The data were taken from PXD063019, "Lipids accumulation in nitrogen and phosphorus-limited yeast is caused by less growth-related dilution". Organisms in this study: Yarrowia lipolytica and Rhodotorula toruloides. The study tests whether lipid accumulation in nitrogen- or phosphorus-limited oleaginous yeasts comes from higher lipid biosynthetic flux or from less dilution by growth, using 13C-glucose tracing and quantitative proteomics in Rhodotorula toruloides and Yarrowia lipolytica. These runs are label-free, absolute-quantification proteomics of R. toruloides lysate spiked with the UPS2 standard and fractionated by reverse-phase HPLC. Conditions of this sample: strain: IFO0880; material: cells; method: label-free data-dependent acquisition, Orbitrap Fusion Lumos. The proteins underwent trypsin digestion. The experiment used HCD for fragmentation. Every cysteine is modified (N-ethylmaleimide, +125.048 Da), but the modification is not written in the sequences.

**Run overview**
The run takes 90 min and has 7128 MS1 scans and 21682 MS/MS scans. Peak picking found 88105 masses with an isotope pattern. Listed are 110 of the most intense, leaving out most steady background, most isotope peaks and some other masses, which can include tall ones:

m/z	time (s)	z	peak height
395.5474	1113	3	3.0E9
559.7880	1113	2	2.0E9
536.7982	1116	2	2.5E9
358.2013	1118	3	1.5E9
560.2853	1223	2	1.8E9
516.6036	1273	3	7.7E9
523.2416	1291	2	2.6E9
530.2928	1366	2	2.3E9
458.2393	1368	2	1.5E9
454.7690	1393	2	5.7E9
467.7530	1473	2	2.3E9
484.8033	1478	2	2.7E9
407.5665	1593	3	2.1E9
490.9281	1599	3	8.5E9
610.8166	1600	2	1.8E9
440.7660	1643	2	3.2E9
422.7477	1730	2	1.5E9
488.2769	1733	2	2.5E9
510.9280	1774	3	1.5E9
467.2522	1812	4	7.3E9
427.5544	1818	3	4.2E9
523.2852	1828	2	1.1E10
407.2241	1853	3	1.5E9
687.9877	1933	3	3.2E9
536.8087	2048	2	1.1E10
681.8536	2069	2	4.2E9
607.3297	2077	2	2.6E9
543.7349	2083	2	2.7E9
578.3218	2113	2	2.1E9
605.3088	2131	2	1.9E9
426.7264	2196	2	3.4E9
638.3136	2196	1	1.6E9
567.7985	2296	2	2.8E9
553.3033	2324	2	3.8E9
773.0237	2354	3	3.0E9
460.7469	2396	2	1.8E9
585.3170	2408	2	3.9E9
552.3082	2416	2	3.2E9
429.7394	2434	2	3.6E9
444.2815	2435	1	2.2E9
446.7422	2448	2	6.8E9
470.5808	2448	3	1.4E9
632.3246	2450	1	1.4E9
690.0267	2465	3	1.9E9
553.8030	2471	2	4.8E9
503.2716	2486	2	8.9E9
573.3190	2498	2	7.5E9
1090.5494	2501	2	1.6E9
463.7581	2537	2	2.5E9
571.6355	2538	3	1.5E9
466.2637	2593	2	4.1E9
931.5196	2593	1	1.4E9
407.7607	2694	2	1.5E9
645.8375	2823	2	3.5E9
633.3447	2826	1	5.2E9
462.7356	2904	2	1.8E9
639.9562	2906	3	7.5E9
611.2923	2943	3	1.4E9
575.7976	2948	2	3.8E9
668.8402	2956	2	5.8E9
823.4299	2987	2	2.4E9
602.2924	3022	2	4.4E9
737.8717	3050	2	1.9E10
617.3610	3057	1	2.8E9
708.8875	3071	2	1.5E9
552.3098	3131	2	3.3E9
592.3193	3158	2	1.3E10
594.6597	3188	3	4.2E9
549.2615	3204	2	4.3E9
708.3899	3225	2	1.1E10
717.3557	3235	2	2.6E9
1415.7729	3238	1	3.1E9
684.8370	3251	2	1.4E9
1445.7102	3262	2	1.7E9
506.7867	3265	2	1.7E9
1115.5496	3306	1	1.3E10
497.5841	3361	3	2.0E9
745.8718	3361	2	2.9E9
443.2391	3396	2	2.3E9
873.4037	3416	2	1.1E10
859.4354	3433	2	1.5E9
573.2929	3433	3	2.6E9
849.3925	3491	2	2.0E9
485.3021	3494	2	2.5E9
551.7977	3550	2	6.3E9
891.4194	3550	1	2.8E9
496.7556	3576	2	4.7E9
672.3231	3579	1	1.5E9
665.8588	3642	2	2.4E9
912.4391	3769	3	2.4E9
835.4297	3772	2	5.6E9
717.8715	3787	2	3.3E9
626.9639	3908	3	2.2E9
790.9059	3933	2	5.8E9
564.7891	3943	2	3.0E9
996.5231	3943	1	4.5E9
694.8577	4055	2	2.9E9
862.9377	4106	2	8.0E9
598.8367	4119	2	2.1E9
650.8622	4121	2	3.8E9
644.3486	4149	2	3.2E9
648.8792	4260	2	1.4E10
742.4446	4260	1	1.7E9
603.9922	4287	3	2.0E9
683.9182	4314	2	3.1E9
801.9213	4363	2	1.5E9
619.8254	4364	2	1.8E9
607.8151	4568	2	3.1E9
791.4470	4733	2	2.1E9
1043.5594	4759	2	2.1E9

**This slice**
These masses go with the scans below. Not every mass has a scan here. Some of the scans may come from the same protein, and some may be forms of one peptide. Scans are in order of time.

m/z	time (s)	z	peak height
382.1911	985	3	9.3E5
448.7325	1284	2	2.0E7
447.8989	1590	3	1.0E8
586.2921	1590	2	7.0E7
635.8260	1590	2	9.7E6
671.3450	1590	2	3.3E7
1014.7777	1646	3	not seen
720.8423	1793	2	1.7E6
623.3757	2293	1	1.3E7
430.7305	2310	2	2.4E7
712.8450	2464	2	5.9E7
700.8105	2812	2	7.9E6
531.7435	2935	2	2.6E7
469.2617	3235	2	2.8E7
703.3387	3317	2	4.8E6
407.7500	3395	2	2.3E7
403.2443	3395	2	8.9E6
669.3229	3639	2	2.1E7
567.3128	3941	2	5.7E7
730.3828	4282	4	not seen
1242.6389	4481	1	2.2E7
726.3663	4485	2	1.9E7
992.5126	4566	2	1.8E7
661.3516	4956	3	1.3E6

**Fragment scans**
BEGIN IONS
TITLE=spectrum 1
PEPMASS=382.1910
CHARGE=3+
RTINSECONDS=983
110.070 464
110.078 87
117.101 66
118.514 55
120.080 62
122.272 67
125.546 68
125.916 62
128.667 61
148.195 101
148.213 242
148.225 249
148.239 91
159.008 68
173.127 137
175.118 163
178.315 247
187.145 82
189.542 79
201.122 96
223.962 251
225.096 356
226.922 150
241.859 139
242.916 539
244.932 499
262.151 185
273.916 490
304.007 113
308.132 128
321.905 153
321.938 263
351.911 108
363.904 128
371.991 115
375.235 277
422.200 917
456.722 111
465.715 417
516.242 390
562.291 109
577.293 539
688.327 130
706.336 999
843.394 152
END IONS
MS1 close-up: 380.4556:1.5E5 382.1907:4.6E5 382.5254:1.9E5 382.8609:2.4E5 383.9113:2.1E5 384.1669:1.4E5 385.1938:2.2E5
Top hit: LTSHESDLSR (99%)
Interpreted peaks: 110.070 imm H; 173.127 int(LS-CO); 175.118 y1; 187.145 a2; 201.122 int(LS); 225.096 int(SH); 262.151 y2; 375.235 y3; 422.200 y7++; 465.715 y8++; 516.242 y9++; 577.293 y5; 688.327 y6-H2O; 706.336 y6; 843.394 y7

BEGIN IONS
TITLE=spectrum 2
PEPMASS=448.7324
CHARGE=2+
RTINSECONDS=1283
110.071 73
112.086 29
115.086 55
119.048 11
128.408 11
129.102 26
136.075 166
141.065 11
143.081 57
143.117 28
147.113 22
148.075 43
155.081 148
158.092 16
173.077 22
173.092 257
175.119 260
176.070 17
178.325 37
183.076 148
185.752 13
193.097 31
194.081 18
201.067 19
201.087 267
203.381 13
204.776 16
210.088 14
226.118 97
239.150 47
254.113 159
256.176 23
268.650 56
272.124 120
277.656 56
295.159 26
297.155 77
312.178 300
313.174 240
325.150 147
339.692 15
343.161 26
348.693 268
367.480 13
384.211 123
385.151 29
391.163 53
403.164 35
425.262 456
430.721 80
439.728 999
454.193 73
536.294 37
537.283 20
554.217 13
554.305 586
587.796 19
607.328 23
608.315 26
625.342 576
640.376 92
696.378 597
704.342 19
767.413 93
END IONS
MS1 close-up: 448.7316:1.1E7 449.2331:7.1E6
Top hit: EAAAELHR (99%)
Interpreted peaks: 110.071 imm H; 112.086 imm R-NH3; 115.086 int(AA-CO); 143.081 int(AA); 158.092 y1-NH3; 173.092 a2; 175.119 y1; 183.076 b2-H2O; 201.087 b2; 254.113 b3-H2O; 268.650 y4-H2O++; 272.124 b3; 277.656 y4++; 312.178 y2; 313.174 y5++; 325.150 b4-H2O; 343.161 b4; 348.693 y6++; 384.211 y7++; 425.262 y3; 439.728 prec-H2O++; 454.193 b5-H2O; 536.294 y4-H2O; 537.283 y4-NH3; 554.305 y4; 607.328 y5-H2O; 608.315 y5-NH3; 625.342 y5; 696.378 y6; 704.342 b7-H2O; 767.413 y7

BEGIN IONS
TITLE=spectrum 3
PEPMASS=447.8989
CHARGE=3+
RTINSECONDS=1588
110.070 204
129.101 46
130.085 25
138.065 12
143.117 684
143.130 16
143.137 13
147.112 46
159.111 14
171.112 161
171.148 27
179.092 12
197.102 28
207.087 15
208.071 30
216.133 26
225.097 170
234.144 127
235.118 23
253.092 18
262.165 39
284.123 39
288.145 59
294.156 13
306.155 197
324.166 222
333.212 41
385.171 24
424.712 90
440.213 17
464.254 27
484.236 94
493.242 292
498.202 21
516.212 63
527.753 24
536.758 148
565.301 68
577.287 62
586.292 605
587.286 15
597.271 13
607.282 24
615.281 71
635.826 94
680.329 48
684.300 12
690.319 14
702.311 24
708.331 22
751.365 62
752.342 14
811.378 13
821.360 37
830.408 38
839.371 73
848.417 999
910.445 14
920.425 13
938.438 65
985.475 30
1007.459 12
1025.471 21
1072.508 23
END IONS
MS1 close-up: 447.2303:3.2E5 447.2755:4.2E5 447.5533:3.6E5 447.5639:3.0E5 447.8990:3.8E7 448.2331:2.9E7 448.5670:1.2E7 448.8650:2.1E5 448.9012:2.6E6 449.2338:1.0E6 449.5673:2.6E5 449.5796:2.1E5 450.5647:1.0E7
Top hit: AVVSHPADTMVSK (99%)
Interpreted peaks: 110.070 imm H; 129.101 y1-H2O; 130.085 y1-NH3; 143.117 a2; 147.112 y1; 171.112 b2; 197.102 int(SH-CO); 207.087 int(SH-H2O); 216.133 y2-H2O; 225.097 int(SH); 234.144 y2; 235.118 int(HP); 284.123 int(PAD); 306.155 int(HPA); 324.166 int(VSH); 333.212 y3; 385.171 int(PADT); 424.712 y8++; 464.254 y4; 484.236 y9-H2O++; 493.242 y9++; 516.212 int(PADTM); 527.753 y10-H2O++; 536.758 y10++; 565.301 y5; 577.287 y11-H2O++; 586.292 y11++; 615.281 int(PADTMV); 635.826 y12++; 680.329 y6; 751.365 y7; 830.408 y8-H2O; 848.417 y8; 985.475 y9; 1072.508 y10

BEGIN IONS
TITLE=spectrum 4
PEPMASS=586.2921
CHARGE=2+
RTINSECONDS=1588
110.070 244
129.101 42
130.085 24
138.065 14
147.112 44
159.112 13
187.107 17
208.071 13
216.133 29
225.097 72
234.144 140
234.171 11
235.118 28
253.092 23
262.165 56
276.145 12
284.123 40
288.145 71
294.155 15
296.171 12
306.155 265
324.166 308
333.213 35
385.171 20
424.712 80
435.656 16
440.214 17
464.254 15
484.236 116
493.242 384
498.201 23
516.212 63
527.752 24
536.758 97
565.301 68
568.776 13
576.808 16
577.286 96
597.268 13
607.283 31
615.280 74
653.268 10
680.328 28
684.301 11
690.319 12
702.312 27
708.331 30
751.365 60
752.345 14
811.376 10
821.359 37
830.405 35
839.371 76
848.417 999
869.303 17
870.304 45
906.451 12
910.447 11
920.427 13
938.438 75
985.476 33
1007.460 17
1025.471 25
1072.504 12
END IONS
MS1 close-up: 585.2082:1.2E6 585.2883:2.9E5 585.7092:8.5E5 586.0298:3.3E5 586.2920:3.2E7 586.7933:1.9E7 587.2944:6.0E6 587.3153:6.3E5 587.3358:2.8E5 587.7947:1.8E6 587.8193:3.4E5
Against scan 3, the neutral mass is about 170.11 Da lighter. The two peak together, so the shorter may have broken off the longer in the ion source. Shared peaks include that scan's y6, y7, y8, y8++, y9, y9++, y10 and y10++.
Top hit: VSHPADTMVSK (99%)
Interpreted peaks: 110.070 imm H; 129.101 y1-H2O; 130.085 y1-NH3; 147.112 y1; 159.112 a2; 187.107 b2; 216.133 y2-H2O; 225.097 int(SH); 234.144 y2; 235.118 int(HP); 284.123 int(PAD); 296.171 a3; 306.155 b3-H2O; 324.166 b3; 333.213 y3; 385.171 int(PADT); 424.712 y8++; 464.254 y4; 484.236 y9-H2O++; 493.242 y9++; 516.212 int(PADTM); 527.752 y10-H2O++; 536.758 y10++; 565.301 y5; 577.286 prec-H2O++; 607.283 b6; 615.280 int(PADTMV); 680.328 y6; 690.319 b7-H2O; 708.331 b7; 751.365 y7; 811.376 a8; 821.359 b8-H2O; 830.405 y8-H2O; 839.371 b8; 848.417 y8; 910.447 a9; 920.427 b9-H2O; 938.438 b9; 985.476 y9; 1007.460 b10-H2O; 1025.471 b10; 1072.504 y10

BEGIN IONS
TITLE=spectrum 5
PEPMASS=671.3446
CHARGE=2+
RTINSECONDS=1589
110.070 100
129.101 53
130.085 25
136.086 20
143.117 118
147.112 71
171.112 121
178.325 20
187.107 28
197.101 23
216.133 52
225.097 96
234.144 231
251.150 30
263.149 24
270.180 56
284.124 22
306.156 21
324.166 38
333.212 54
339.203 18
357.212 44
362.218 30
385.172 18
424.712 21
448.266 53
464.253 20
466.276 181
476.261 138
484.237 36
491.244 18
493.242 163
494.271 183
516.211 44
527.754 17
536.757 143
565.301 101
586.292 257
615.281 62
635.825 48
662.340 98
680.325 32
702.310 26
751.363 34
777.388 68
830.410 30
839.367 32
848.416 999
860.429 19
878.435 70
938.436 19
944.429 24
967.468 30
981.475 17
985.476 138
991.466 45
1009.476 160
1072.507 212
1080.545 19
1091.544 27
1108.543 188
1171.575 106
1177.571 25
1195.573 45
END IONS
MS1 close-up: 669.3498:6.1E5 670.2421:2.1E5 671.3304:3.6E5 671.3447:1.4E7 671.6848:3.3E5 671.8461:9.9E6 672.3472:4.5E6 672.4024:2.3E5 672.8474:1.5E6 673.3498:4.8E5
Same neutral mass as scan 3, in a different charge state and at about the same time. Recurring here: that scan's y8, y8++, y9, y9++, y10, y10++, y11++ and y12++.
Top hit: AVVSHPADTMVSK (99%)
Interpreted peaks: 110.070 imm H; 129.101 y1-H2O; 130.085 y1-NH3; 143.117 a2; 147.112 y1; 171.112 b2; 187.107 int(VS); 197.101 int(SH-CO); 216.133 y2-H2O; 225.097 int(SH); 234.144 y2; 270.180 b3; 284.124 int(PAD); 306.156 int(HPA); 324.166 int(VSH); 333.212 y3; 339.203 b4-H2O; 357.212 b4; 385.172 int(PADT); 424.712 y8++; 464.253 y4; 466.276 a5; 476.261 b5-H2O; 484.237 y9-H2O++; 493.242 y9++; 494.271 b5; 516.211 int(PADTM); 527.754 y10-H2O++; 536.757 y10++; 565.301 y5; 586.292 y11++; 615.281 int(PADTMV); 635.825 y12++; 662.340 prec-H2O++; 680.325 y6; 751.363 y7; 777.388 b8; 830.410 y8-H2O; 848.416 y8; 860.429 b9-H2O; 878.435 b9; 967.468 y9-H2O; 981.475 a10; 985.476 y9; 991.466 b10-H2O; 1009.476 b10; 1072.507 y10; 1080.545 a11; 1108.543 b11; 1171.575 y11; 1177.571 b12-H2O; 1195.573 b12

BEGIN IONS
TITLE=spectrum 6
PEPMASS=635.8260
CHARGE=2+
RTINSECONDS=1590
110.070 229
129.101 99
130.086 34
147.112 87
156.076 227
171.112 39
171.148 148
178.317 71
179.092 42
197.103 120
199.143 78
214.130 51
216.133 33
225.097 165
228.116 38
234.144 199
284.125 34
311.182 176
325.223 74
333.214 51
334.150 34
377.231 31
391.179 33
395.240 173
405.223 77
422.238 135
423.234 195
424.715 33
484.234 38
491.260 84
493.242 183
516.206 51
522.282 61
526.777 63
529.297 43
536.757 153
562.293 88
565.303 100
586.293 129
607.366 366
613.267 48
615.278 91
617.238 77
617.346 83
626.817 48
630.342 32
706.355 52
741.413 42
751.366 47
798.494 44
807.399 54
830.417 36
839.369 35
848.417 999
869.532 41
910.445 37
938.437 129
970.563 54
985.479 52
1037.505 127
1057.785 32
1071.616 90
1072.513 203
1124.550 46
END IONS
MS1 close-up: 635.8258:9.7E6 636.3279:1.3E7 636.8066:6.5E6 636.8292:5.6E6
Against scan 5, the neutral mass is about 71.04 Da lighter. The two peak together, so the shorter may have broken off the longer in the ion source. Recurring here: scan 5's y7, y8, y8++, y9, y9++, y10, y10++ and y11++. Moved by the same mass: that scan's b3 to 199.143 (b2 here), b5 to 423.234 (b4 here), b8 to 706.355 (b7 here), b9 to 807.399 (b8 here), b10 to 938.437 (b9 here).
Top hit: VVSHPADTMVSK (99%)
Interpreted peaks: 110.070 imm H; 129.101 y1-H2O; 130.086 y1-NH3; 147.112 y1; 171.148 a2; 197.103 int(SH-CO); 199.143 b2; 216.133 y2-H2O; 225.097 int(SH); 234.144 y2; 284.125 int(PAD); 333.214 y3; 395.240 a4; 405.223 b4-H2O; 423.234 b4; 424.715 y8++; 484.234 y9-H2O++; 493.242 y9++; 536.757 y10++; 565.303 y5; 586.293 y11++; 615.278 int(PADTMV); 626.817 prec-H2O++; 706.355 b7; 751.366 y7; 807.399 b8; 830.417 y8-H2O; 848.417 y8; 910.445 a9; 938.437 b9; 985.479 y9; 1037.505 b10; 1072.513 y10; 1124.550 b11

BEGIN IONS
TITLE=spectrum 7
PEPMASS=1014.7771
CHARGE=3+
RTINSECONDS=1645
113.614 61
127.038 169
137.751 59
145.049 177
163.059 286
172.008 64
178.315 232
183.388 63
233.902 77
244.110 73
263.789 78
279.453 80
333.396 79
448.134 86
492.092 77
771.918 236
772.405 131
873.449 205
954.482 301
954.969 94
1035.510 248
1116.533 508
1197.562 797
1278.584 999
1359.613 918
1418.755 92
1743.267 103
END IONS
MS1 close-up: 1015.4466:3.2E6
Top hit: no reliable match

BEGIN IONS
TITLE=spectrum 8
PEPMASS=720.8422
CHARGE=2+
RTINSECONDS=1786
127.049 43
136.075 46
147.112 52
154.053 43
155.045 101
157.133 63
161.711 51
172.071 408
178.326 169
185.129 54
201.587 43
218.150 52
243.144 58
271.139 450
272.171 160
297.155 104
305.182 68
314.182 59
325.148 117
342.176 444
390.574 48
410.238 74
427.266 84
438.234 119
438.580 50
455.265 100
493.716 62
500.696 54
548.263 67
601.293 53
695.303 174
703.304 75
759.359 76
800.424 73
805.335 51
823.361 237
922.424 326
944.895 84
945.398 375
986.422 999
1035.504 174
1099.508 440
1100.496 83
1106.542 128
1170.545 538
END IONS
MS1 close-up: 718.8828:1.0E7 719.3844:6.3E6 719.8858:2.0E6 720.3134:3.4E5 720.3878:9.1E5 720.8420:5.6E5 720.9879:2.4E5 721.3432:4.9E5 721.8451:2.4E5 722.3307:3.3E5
Top hit: GNVAIYQM[Oxidation]NESAK (99%)
Interpreted peaks: 136.075 imm Y; 147.112 y1; 155.045 b2-NH3; 157.133 int(AI-CO); 172.071 b2; 185.129 int(AI); 218.150 y2; 243.144 a3; 271.139 b3; 305.182 y3; 314.182 a4; 325.148 b4-NH3; 342.176 b4; 427.266 a5; 438.234 b5-NH3; 455.265 b5; 493.716 y8++; 548.263 y5; 601.293 b6-NH3; 695.303 y6; 759.359 y7-CH4SO; 823.361 y7; 922.424 y8-CH4SO; 986.422 y8; 1035.504 y9-CH4SO; 1099.508 y9; 1106.542 y10-CH4SO; 1170.545 y10

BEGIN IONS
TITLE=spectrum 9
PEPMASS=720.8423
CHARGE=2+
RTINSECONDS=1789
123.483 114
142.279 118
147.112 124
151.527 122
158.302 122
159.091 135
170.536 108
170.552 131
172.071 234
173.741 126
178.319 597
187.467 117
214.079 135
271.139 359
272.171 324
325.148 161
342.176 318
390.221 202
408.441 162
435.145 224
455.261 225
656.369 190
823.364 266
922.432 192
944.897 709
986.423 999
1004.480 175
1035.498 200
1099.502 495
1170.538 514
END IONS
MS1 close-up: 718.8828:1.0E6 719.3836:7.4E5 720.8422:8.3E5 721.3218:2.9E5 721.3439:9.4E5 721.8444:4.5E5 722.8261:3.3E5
The same precursor as scan 8 and at about the same time. Shared peaks include that scan's b3, b4, b5, y1, y7, y8, y9 and y10.
Top hit: GNVAIYQM[Oxidation]NESAK (99%)
Interpreted peaks: 147.112 y1; 172.071 b2; 271.139 b3; 325.148 b4-NH3; 342.176 b4; 455.261 b5; 823.364 y7; 986.423 y8; 1099.502 y9; 1170.538 y10

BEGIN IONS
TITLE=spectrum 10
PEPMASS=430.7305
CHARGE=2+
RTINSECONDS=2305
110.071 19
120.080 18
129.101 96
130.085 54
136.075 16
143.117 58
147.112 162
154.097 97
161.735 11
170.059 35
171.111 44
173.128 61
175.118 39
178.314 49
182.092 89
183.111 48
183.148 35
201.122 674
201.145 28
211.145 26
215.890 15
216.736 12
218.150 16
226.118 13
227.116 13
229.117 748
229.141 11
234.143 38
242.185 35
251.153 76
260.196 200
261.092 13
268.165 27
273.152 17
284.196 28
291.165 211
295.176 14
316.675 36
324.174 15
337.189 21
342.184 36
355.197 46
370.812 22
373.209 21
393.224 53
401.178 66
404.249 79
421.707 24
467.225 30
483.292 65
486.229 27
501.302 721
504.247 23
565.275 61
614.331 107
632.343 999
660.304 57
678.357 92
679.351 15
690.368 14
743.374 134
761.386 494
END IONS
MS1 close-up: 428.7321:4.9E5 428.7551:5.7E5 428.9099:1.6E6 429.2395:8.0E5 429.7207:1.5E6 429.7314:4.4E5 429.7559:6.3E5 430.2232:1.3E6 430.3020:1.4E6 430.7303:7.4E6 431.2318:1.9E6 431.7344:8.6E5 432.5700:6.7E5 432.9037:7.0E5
Top hit: VEMPLGSK (99%)
Interpreted peaks: 129.101 y1-H2O; 130.085 y1-NH3; 143.117 int(LG-CO); 147.112 y1; 171.111 int(LG); 183.148 int(PL-CO); 201.122 a2; 211.145 int(PL); 229.117 b2; 234.143 y2; 251.153 y5++; 261.092 int(EM); 268.165 int(PLG); 273.152 y3-H2O; 291.165 y3; 316.675 y6++; 342.184 int(MPL); 355.197 int(PLGS); 404.249 y4; 483.292 y5-H2O; 501.302 y5; 614.331 y6-H2O; 632.343 y6; 743.374 y7-H2O; 761.386 y7

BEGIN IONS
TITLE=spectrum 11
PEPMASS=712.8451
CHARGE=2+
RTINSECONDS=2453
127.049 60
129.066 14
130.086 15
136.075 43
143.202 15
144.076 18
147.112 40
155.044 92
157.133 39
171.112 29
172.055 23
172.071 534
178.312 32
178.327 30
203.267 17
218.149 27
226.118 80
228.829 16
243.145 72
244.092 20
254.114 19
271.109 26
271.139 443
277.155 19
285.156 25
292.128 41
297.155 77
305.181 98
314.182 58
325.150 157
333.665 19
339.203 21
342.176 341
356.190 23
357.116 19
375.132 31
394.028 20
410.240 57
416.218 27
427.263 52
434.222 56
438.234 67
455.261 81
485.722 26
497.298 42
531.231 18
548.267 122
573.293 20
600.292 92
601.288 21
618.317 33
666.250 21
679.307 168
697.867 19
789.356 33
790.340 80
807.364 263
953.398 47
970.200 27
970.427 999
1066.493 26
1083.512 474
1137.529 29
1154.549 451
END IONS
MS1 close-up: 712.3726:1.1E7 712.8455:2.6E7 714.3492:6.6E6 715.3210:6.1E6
Relative to scan 8, the neutral mass is about 15.99 Da lighter. Recurring here: that scan's b2, b3, b4, b5, y1, y2, y3 and y5. Moved by the same mass, divided by the ion's charge: scan 8's y6 to 679.307, y7 to 807.364, y8 to 970.427, y8++ to 485.722, y9 to 1083.512.
Top hit: GNVAIYQMNESAK (99%)
Interpreted peaks: 130.086 y1-NH3; 136.075 imm Y; 144.076 a2; 147.112 y1; 155.044 b2-NH3; 171.112 int(VA); 172.071 b2; 218.149 y2; 243.145 a3; 244.092 int(NE); 254.114 b3-NH3; 271.139 b3; 277.155 int(IY); 285.156 int(NVA); 292.128 int(YQ); 305.181 y3; 314.182 a4; 325.150 b4-NH3; 342.176 b4; 375.132 int(MNE); 416.218 y4-H2O; 427.263 a5; 434.222 y4; 438.234 b5-NH3; 455.261 b5; 485.722 y8++; 548.267 y5; 618.317 b6; 679.307 y6; 789.356 y7-H2O; 790.340 y7-NH3; 807.364 y7; 953.398 y8-NH3; 970.427 y8; 1066.493 y9-NH3; 1083.512 y9; 1137.529 y10-NH3; 1154.549 y10

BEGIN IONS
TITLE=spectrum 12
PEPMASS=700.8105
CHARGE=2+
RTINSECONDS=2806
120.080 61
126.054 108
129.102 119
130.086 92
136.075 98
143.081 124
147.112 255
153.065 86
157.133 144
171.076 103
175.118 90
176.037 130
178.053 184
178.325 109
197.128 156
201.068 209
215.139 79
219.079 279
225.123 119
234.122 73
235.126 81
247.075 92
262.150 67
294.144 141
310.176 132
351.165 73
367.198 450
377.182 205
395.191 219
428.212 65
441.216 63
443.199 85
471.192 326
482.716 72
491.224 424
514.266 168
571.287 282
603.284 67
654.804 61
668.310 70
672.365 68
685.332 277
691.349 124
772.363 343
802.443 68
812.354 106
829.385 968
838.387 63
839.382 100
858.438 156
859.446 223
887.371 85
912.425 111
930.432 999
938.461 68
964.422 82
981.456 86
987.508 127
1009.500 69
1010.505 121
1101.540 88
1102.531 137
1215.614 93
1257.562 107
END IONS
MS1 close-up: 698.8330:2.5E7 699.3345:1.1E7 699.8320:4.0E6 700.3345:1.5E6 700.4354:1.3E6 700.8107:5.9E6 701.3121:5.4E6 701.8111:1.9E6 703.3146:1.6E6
Top hit: ELCTGSNGFGYK (99%)
Interpreted peaks: 120.080 imm F; 129.102 y1-H2O; 130.086 y1-NH3; 136.075 imm Y; 147.112 y1; 215.139 a2; 225.123 b2-H2O; 310.176 y2; 367.198 y3; 443.199 a3; 471.192 b3; 514.266 y4; 571.287 y5; 668.310 y6-NH3; 685.332 y6; 772.363 y7; 812.354 y8-NH3; 829.385 y8; 912.425 y9-H2O; 930.432 y9

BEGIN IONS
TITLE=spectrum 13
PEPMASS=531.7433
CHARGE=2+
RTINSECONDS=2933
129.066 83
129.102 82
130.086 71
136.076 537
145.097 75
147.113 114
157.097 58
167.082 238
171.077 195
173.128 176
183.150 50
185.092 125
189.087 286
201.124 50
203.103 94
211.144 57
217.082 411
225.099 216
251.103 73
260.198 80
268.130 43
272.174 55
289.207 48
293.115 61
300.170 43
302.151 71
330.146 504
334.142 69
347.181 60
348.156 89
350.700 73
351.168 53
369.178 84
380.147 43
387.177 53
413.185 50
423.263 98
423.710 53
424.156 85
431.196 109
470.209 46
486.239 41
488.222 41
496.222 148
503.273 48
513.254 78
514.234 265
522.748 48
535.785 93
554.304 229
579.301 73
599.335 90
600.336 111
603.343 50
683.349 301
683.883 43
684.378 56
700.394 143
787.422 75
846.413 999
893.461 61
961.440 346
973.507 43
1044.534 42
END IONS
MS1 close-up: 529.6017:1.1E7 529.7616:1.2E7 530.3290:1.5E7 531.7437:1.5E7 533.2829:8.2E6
Top hit: TDYEMYLK (99%)
Interpreted peaks: 129.102 y1-H2O; 130.086 y1-NH3; 136.076 imm Y; 147.113 y1; 189.087 a2; 217.082 b2; 260.198 y2; 293.115 int(YE); 380.147 b3; 423.263 y3; 423.710 y6++; 424.156 int(YEM); 522.748 prec-H2O++; 554.304 y4; 683.349 y5; 846.413 y6; 961.440 y7

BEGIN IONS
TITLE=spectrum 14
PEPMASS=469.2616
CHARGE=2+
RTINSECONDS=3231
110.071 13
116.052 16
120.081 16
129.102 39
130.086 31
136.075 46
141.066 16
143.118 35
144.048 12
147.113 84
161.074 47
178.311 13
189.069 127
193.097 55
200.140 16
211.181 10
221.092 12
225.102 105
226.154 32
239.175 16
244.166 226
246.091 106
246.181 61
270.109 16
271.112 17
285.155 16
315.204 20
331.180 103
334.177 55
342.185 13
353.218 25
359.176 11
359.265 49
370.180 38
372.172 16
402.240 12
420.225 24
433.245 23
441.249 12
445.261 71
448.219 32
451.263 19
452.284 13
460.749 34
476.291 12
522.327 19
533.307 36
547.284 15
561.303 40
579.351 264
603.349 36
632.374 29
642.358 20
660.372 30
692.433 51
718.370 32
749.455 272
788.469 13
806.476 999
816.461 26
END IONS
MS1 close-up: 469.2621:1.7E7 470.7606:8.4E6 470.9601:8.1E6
Top hit: MGGIGYLVK (99%)
Interpreted peaks: 129.102 y1-H2O; 130.086 y1-NH3; 136.075 imm Y; 147.113 y1; 161.074 a2; 189.069 b2; 193.097 int(GY-CO); 221.092 int(GY); 246.091 b3; 246.181 y2; 285.155 int(GGIG); 331.180 a4; 334.177 int(IGY); 359.176 b4; 359.265 y3; 433.245 int(GYLV); 460.749 prec-NH3++; 522.327 y4; 579.351 y5; 692.433 y6; 749.455 y7; 806.476 y8

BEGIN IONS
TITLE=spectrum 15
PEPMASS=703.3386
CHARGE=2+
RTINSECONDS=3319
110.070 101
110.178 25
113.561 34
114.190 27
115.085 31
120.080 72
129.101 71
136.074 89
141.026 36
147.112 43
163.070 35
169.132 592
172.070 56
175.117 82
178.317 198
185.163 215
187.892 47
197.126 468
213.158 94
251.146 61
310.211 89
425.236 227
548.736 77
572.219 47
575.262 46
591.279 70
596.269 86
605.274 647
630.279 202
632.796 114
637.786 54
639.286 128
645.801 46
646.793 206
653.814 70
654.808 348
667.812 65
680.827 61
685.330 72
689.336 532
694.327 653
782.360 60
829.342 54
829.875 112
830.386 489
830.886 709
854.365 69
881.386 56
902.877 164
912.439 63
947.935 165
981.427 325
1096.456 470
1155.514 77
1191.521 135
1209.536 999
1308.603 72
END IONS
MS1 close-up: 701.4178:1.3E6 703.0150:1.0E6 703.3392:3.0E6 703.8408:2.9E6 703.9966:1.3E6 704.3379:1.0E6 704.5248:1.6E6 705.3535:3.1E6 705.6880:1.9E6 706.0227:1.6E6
Top hit: unassigned

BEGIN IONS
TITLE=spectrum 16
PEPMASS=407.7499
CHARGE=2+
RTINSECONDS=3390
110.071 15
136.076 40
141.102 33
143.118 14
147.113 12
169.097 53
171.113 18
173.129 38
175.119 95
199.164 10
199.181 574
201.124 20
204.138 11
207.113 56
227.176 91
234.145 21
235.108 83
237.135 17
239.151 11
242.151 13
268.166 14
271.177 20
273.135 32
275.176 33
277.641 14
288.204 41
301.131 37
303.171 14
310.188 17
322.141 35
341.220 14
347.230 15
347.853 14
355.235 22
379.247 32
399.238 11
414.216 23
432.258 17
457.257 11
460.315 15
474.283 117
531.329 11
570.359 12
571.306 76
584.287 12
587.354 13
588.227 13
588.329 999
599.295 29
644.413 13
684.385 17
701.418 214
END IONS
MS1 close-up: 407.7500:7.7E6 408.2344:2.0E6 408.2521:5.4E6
Top hit: unassigned

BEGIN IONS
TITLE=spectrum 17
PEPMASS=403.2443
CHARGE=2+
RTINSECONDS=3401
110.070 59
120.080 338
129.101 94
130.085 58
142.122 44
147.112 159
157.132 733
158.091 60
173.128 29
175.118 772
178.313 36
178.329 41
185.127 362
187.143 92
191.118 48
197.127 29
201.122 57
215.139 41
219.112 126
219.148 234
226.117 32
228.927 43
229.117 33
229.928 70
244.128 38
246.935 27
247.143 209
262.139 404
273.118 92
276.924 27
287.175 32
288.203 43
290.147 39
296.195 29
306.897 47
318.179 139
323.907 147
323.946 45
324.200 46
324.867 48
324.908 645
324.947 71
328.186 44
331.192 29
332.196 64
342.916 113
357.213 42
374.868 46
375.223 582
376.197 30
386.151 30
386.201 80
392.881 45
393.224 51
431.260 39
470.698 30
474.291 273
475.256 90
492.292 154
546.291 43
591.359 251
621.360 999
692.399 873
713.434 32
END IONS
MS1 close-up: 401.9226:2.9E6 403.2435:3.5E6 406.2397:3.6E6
Top hit: LAFVLDK (99%)
Interpreted peaks: 120.080 imm F; 129.101 y1-H2O; 130.085 y1-NH3; 147.112 y1; 157.132 a2; 185.127 b2; 191.118 int(AF-CO); 201.122 int(LD-CO); 219.112 int(AF); 219.148 int(FV-CO); 229.117 int(LD); 244.128 y2-H2O; 247.143 int(FV); 262.139 y2; 318.179 int(AFV); 328.186 int(VLD); 332.196 b3; 357.213 y3-H2O; 375.223 y3; 431.260 b4; 474.291 y4; 475.256 int(FVLD); 621.360 y5; 692.399 y6

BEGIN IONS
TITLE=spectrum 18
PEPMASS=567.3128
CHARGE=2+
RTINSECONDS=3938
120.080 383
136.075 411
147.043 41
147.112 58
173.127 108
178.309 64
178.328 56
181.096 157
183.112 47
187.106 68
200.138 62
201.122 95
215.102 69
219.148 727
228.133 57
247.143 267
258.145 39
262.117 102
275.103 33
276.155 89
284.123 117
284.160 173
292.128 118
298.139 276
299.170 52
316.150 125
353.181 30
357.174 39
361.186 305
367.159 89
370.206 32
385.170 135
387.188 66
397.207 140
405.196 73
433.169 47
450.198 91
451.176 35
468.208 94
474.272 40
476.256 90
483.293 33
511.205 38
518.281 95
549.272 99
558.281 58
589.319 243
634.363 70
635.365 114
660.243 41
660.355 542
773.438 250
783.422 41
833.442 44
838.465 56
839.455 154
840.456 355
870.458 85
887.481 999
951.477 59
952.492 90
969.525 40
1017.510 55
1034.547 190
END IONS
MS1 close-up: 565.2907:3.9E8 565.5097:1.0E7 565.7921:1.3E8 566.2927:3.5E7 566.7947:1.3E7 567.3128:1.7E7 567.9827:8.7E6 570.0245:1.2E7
Top hit: VFNLAALEEK (99%)
Interpreted peaks: 120.080 imm F; 147.112 y1; 200.138 int(NL-CO); 219.148 a2; 228.133 int(NL); 247.143 b2; 258.145 y2-H2O; 262.117 int(FN); 276.155 y2; 299.170 int(NLA); 361.186 b3; 370.206 int(NLAA); 387.188 y3-H2O; 405.196 y3; 474.272 b4; 518.281 y4; 589.319 y5; 660.355 y6; 773.438 y7; 840.456 b8-H2O; 870.458 y8-NH3; 887.481 y8; 1034.547 y9

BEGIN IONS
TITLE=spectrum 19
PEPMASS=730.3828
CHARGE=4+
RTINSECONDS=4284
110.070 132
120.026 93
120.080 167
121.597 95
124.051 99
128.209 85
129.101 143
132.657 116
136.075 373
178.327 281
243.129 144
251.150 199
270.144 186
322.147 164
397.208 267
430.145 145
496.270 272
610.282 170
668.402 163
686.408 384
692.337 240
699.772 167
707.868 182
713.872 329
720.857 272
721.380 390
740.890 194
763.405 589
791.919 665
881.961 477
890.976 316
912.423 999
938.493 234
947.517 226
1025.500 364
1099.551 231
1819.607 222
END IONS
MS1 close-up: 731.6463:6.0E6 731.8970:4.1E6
Top hit: IHATEGGIRGLYTGVGPTLIGYSMQGAAK (90%)
Interpreted peaks: 110.070 imm H; 129.101 y1-H2O; 136.075 imm Y; 251.150 b2; 692.337 y7; 713.872 b14++; 763.405 b15++; 791.919 b16++; 881.961 b18-H2O++; 890.976 b18++; 912.423 y9; 938.493 b19-H2O++; 947.517 b19++; 1025.500 y10

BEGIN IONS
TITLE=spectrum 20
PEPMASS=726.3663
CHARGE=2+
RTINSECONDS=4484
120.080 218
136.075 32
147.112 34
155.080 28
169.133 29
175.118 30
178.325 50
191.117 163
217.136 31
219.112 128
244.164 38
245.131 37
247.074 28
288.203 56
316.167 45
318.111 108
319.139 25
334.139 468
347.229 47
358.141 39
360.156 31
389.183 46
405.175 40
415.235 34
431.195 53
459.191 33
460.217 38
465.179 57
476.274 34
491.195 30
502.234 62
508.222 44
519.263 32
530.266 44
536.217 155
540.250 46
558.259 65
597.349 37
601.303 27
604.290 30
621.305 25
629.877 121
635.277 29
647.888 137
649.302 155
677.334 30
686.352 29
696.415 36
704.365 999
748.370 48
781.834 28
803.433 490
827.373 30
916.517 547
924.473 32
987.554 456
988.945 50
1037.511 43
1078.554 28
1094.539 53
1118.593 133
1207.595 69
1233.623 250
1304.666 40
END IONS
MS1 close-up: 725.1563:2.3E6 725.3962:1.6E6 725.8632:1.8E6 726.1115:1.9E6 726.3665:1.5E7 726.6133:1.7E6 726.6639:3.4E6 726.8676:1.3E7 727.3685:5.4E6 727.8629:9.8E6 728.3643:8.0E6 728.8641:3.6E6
Top hit: FADMALVPMETVK (99%)
Interpreted peaks: 120.080 imm F; 147.112 y1; 191.117 a2; 219.112 b2; 247.074 int(DM); 316.167 int(MAL); 318.111 int(ADM); 334.139 b3; 347.229 y3; 358.141 int(PME); 415.235 int(MALV); 431.195 int(DMAL); 459.191 int(PMET); 465.179 b4; 476.274 y4; 508.222 a5; 536.217 b5; 558.259 int(PMETV); 621.305 a6; 649.302 b6; 686.352 y6-H2O; 704.365 y6; 748.370 b7; 803.433 y7; 916.517 y8; 987.554 y9; 1118.593 y10; 1233.623 y11; 1304.666 y12

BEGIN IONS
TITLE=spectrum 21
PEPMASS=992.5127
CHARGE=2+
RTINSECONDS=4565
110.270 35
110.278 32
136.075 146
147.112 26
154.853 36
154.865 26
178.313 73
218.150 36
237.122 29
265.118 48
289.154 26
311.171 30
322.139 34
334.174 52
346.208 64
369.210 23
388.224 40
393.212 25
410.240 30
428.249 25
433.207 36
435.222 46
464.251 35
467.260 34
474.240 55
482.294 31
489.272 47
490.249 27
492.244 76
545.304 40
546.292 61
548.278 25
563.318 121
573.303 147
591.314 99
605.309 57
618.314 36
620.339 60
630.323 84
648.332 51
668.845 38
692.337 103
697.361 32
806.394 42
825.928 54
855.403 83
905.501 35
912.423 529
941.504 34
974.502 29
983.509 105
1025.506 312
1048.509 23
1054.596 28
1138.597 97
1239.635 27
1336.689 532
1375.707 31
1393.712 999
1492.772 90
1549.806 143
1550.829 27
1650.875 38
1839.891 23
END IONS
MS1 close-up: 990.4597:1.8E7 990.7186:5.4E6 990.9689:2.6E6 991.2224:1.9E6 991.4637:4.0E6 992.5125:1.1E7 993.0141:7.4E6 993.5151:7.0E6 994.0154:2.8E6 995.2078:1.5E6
Against scan 19, the neutral mass is about 934.49 Da lighter. The peaks in common include that scan's y7, y9 and y10.
Top hit: GLYTGVGPTLIGYSMQGAAK (99%)
Interpreted peaks: 136.075 imm Y; 147.112 y1; 218.150 y2; 237.122 int(YT-CO); 265.118 int(YT); 311.171 int(GVGP); 322.139 int(YTG); 334.174 b3; 346.208 y4; 369.210 int(GPTL); 435.222 b4; 464.251 a5; 474.240 b5-H2O; 482.294 int(PTLIG); 492.244 b5; 563.318 a6; 573.303 b6-H2O; 591.314 b6; 605.309 y6; 620.339 a7; 630.323 b7-H2O; 648.332 b7; 668.845 y13++; 692.337 y7; 697.361 y14++; 825.928 y17++; 855.403 y8; 912.423 y9; 941.504 b10-H2O; 983.509 prec-H2O++; 1025.506 y10; 1054.596 b11-H2O; 1138.597 y11; 1239.635 y12; 1336.689 y13; 1375.707 y14-H2O; 1393.712 y14; 1492.772 y15; 1549.806 y16

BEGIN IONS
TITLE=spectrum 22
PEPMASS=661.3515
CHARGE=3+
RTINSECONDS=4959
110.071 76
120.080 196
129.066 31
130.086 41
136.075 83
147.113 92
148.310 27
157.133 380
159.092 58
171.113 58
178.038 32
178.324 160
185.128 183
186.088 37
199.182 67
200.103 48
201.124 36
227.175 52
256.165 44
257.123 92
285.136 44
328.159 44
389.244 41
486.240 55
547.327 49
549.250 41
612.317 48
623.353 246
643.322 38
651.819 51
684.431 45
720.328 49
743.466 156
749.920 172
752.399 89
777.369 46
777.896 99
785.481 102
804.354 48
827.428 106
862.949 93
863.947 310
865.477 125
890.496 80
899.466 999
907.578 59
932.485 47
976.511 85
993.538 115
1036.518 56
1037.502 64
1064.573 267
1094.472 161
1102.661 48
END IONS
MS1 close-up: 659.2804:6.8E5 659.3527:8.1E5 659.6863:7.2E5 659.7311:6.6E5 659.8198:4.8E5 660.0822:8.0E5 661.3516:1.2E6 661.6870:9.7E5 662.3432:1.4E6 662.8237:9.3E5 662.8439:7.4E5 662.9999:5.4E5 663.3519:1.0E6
Top hit: ALACGTTHAFVTPLDLVK (90%)
Interpreted peaks: 110.071 imm H; 120.080 imm F; 130.086 y1-NH3; 147.113 y1; 157.133 a2; 185.128 b2; 201.124 int(VT); 256.165 b3; 684.431 y6; 749.920 y14++; 785.481 y7; 863.947 y15++; 899.466 y16++; 1102.661 y10

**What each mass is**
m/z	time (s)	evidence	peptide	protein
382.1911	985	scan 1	LTSHESDLSR	E3 ubiquitin protein ligase (A0A0K3CCP3)
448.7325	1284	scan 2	EAAAELHR	E3 ubiquitin protein ligase (A0A0K3CCP3)
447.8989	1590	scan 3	AVVSHPADTMVSK	Mitochondrial carrier domain-containing protein (A0A2T0AIH6)
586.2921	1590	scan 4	VSHPADTMVSK	Mitochondrial carrier domain-containing protein (A0A2T0AIH6)
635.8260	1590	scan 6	VVSHPADTMVSK	Mitochondrial carrier domain-containing protein (A0A2T0AIH6)
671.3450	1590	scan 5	AVVSHPADTMVSK	Mitochondrial carrier domain-containing protein (A0A2T0AIH6)
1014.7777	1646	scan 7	unknown	-
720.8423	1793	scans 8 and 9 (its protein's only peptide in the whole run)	GNVAIYQM[Oxidation]NESAK	Uncharacterized protein (A0A0K3CU84) (rests on one peptide)
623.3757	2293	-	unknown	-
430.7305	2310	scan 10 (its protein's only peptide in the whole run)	VEMPLGSK	BY PROTMAP: gi|342320789|gb|EGU12728.1| Proteophosphoglycan 5 [Rhodotorula glutinis ATCC 204091] (A0A0K3CP06) (rests on one peptide)
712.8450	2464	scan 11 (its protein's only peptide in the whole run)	GNVAIYQMNESAK	Uncharacterized protein (A0A0K3CU84) (rests on one peptide)
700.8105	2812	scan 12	ELCTGSNGFGYK	Peptidyl-prolyl cis-trans isomerase (A0A511K8Q7)
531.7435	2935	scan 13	TDYEMYLK	BY PROTMAP: gi|647395342|emb|CDR36677.1| RHTO0S02e05380g1_1 [Rhodosporidium toruloides] (A0A0K3CIY2)
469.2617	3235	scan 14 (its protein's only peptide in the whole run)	MGGIGYLVK	Protein transporter Sec61 subunit gamma (A0A061B1J7) (rests on one peptide)
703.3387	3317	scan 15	unknown	-
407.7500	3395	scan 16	unknown	-
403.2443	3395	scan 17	LAFVLDK	BY PROTMAP: gi|647395342|emb|CDR36677.1| RHTO0S02e05380g1_1 [Rhodosporidium toruloides] (A0A0K3CIY2)
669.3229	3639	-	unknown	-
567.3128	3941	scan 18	VFNLAALEEK	E3 ubiquitin protein ligase (A0A0K3CCP3)
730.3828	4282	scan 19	IHATEGGIRGLYTGVGPTLIGYSMQGAAK	Mitochondrial carrier domain-containing protein (A0A2T0AIH6)
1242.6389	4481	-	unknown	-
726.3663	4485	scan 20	FADMALVPMETVK	Mitochondrial carrier domain-containing protein (A0A2T0AIH6)
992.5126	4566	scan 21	GLYTGVGPTLIGYSMQGAAK	Mitochondrial carrier domain-containing protein (A0A2T0AIH6)
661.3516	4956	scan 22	ALACGTTHAFVTPLDLVK	Mitochondrial carrier domain-containing protein (A0A2T0AIH6)

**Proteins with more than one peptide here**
- Scans 1, 2 and 18: 3 peptides of E3 ubiquitin protein ligase (FGENESH: predicted gene_3.617, A0A0K3CCP3). These scans cover residues 419-428, 645-654 and 698-705 of its 879 residues.
- Scans 3, 4, 5, 6, 19, 20, 21 and 22: 7 peptides of Mitochondrial carrier domain-containing protein (AAT19DRAFT_8889, A0A2T0AIH6). These scans cover residues 96-113, 133-161, 199-211 and 302-314 of its 384 residues.
- Scans 13 and 17: 2 peptides of BY PROTMAP: gi|647395342|emb|CDR36677.1| RHTO0S02e05380g1_1 [Rhodosporidium toruloides] (FGENESH: predicted gene_8.323, A0A0K3CIY2). These scans cover residues 708-715 and 787-793 of its 936 residues.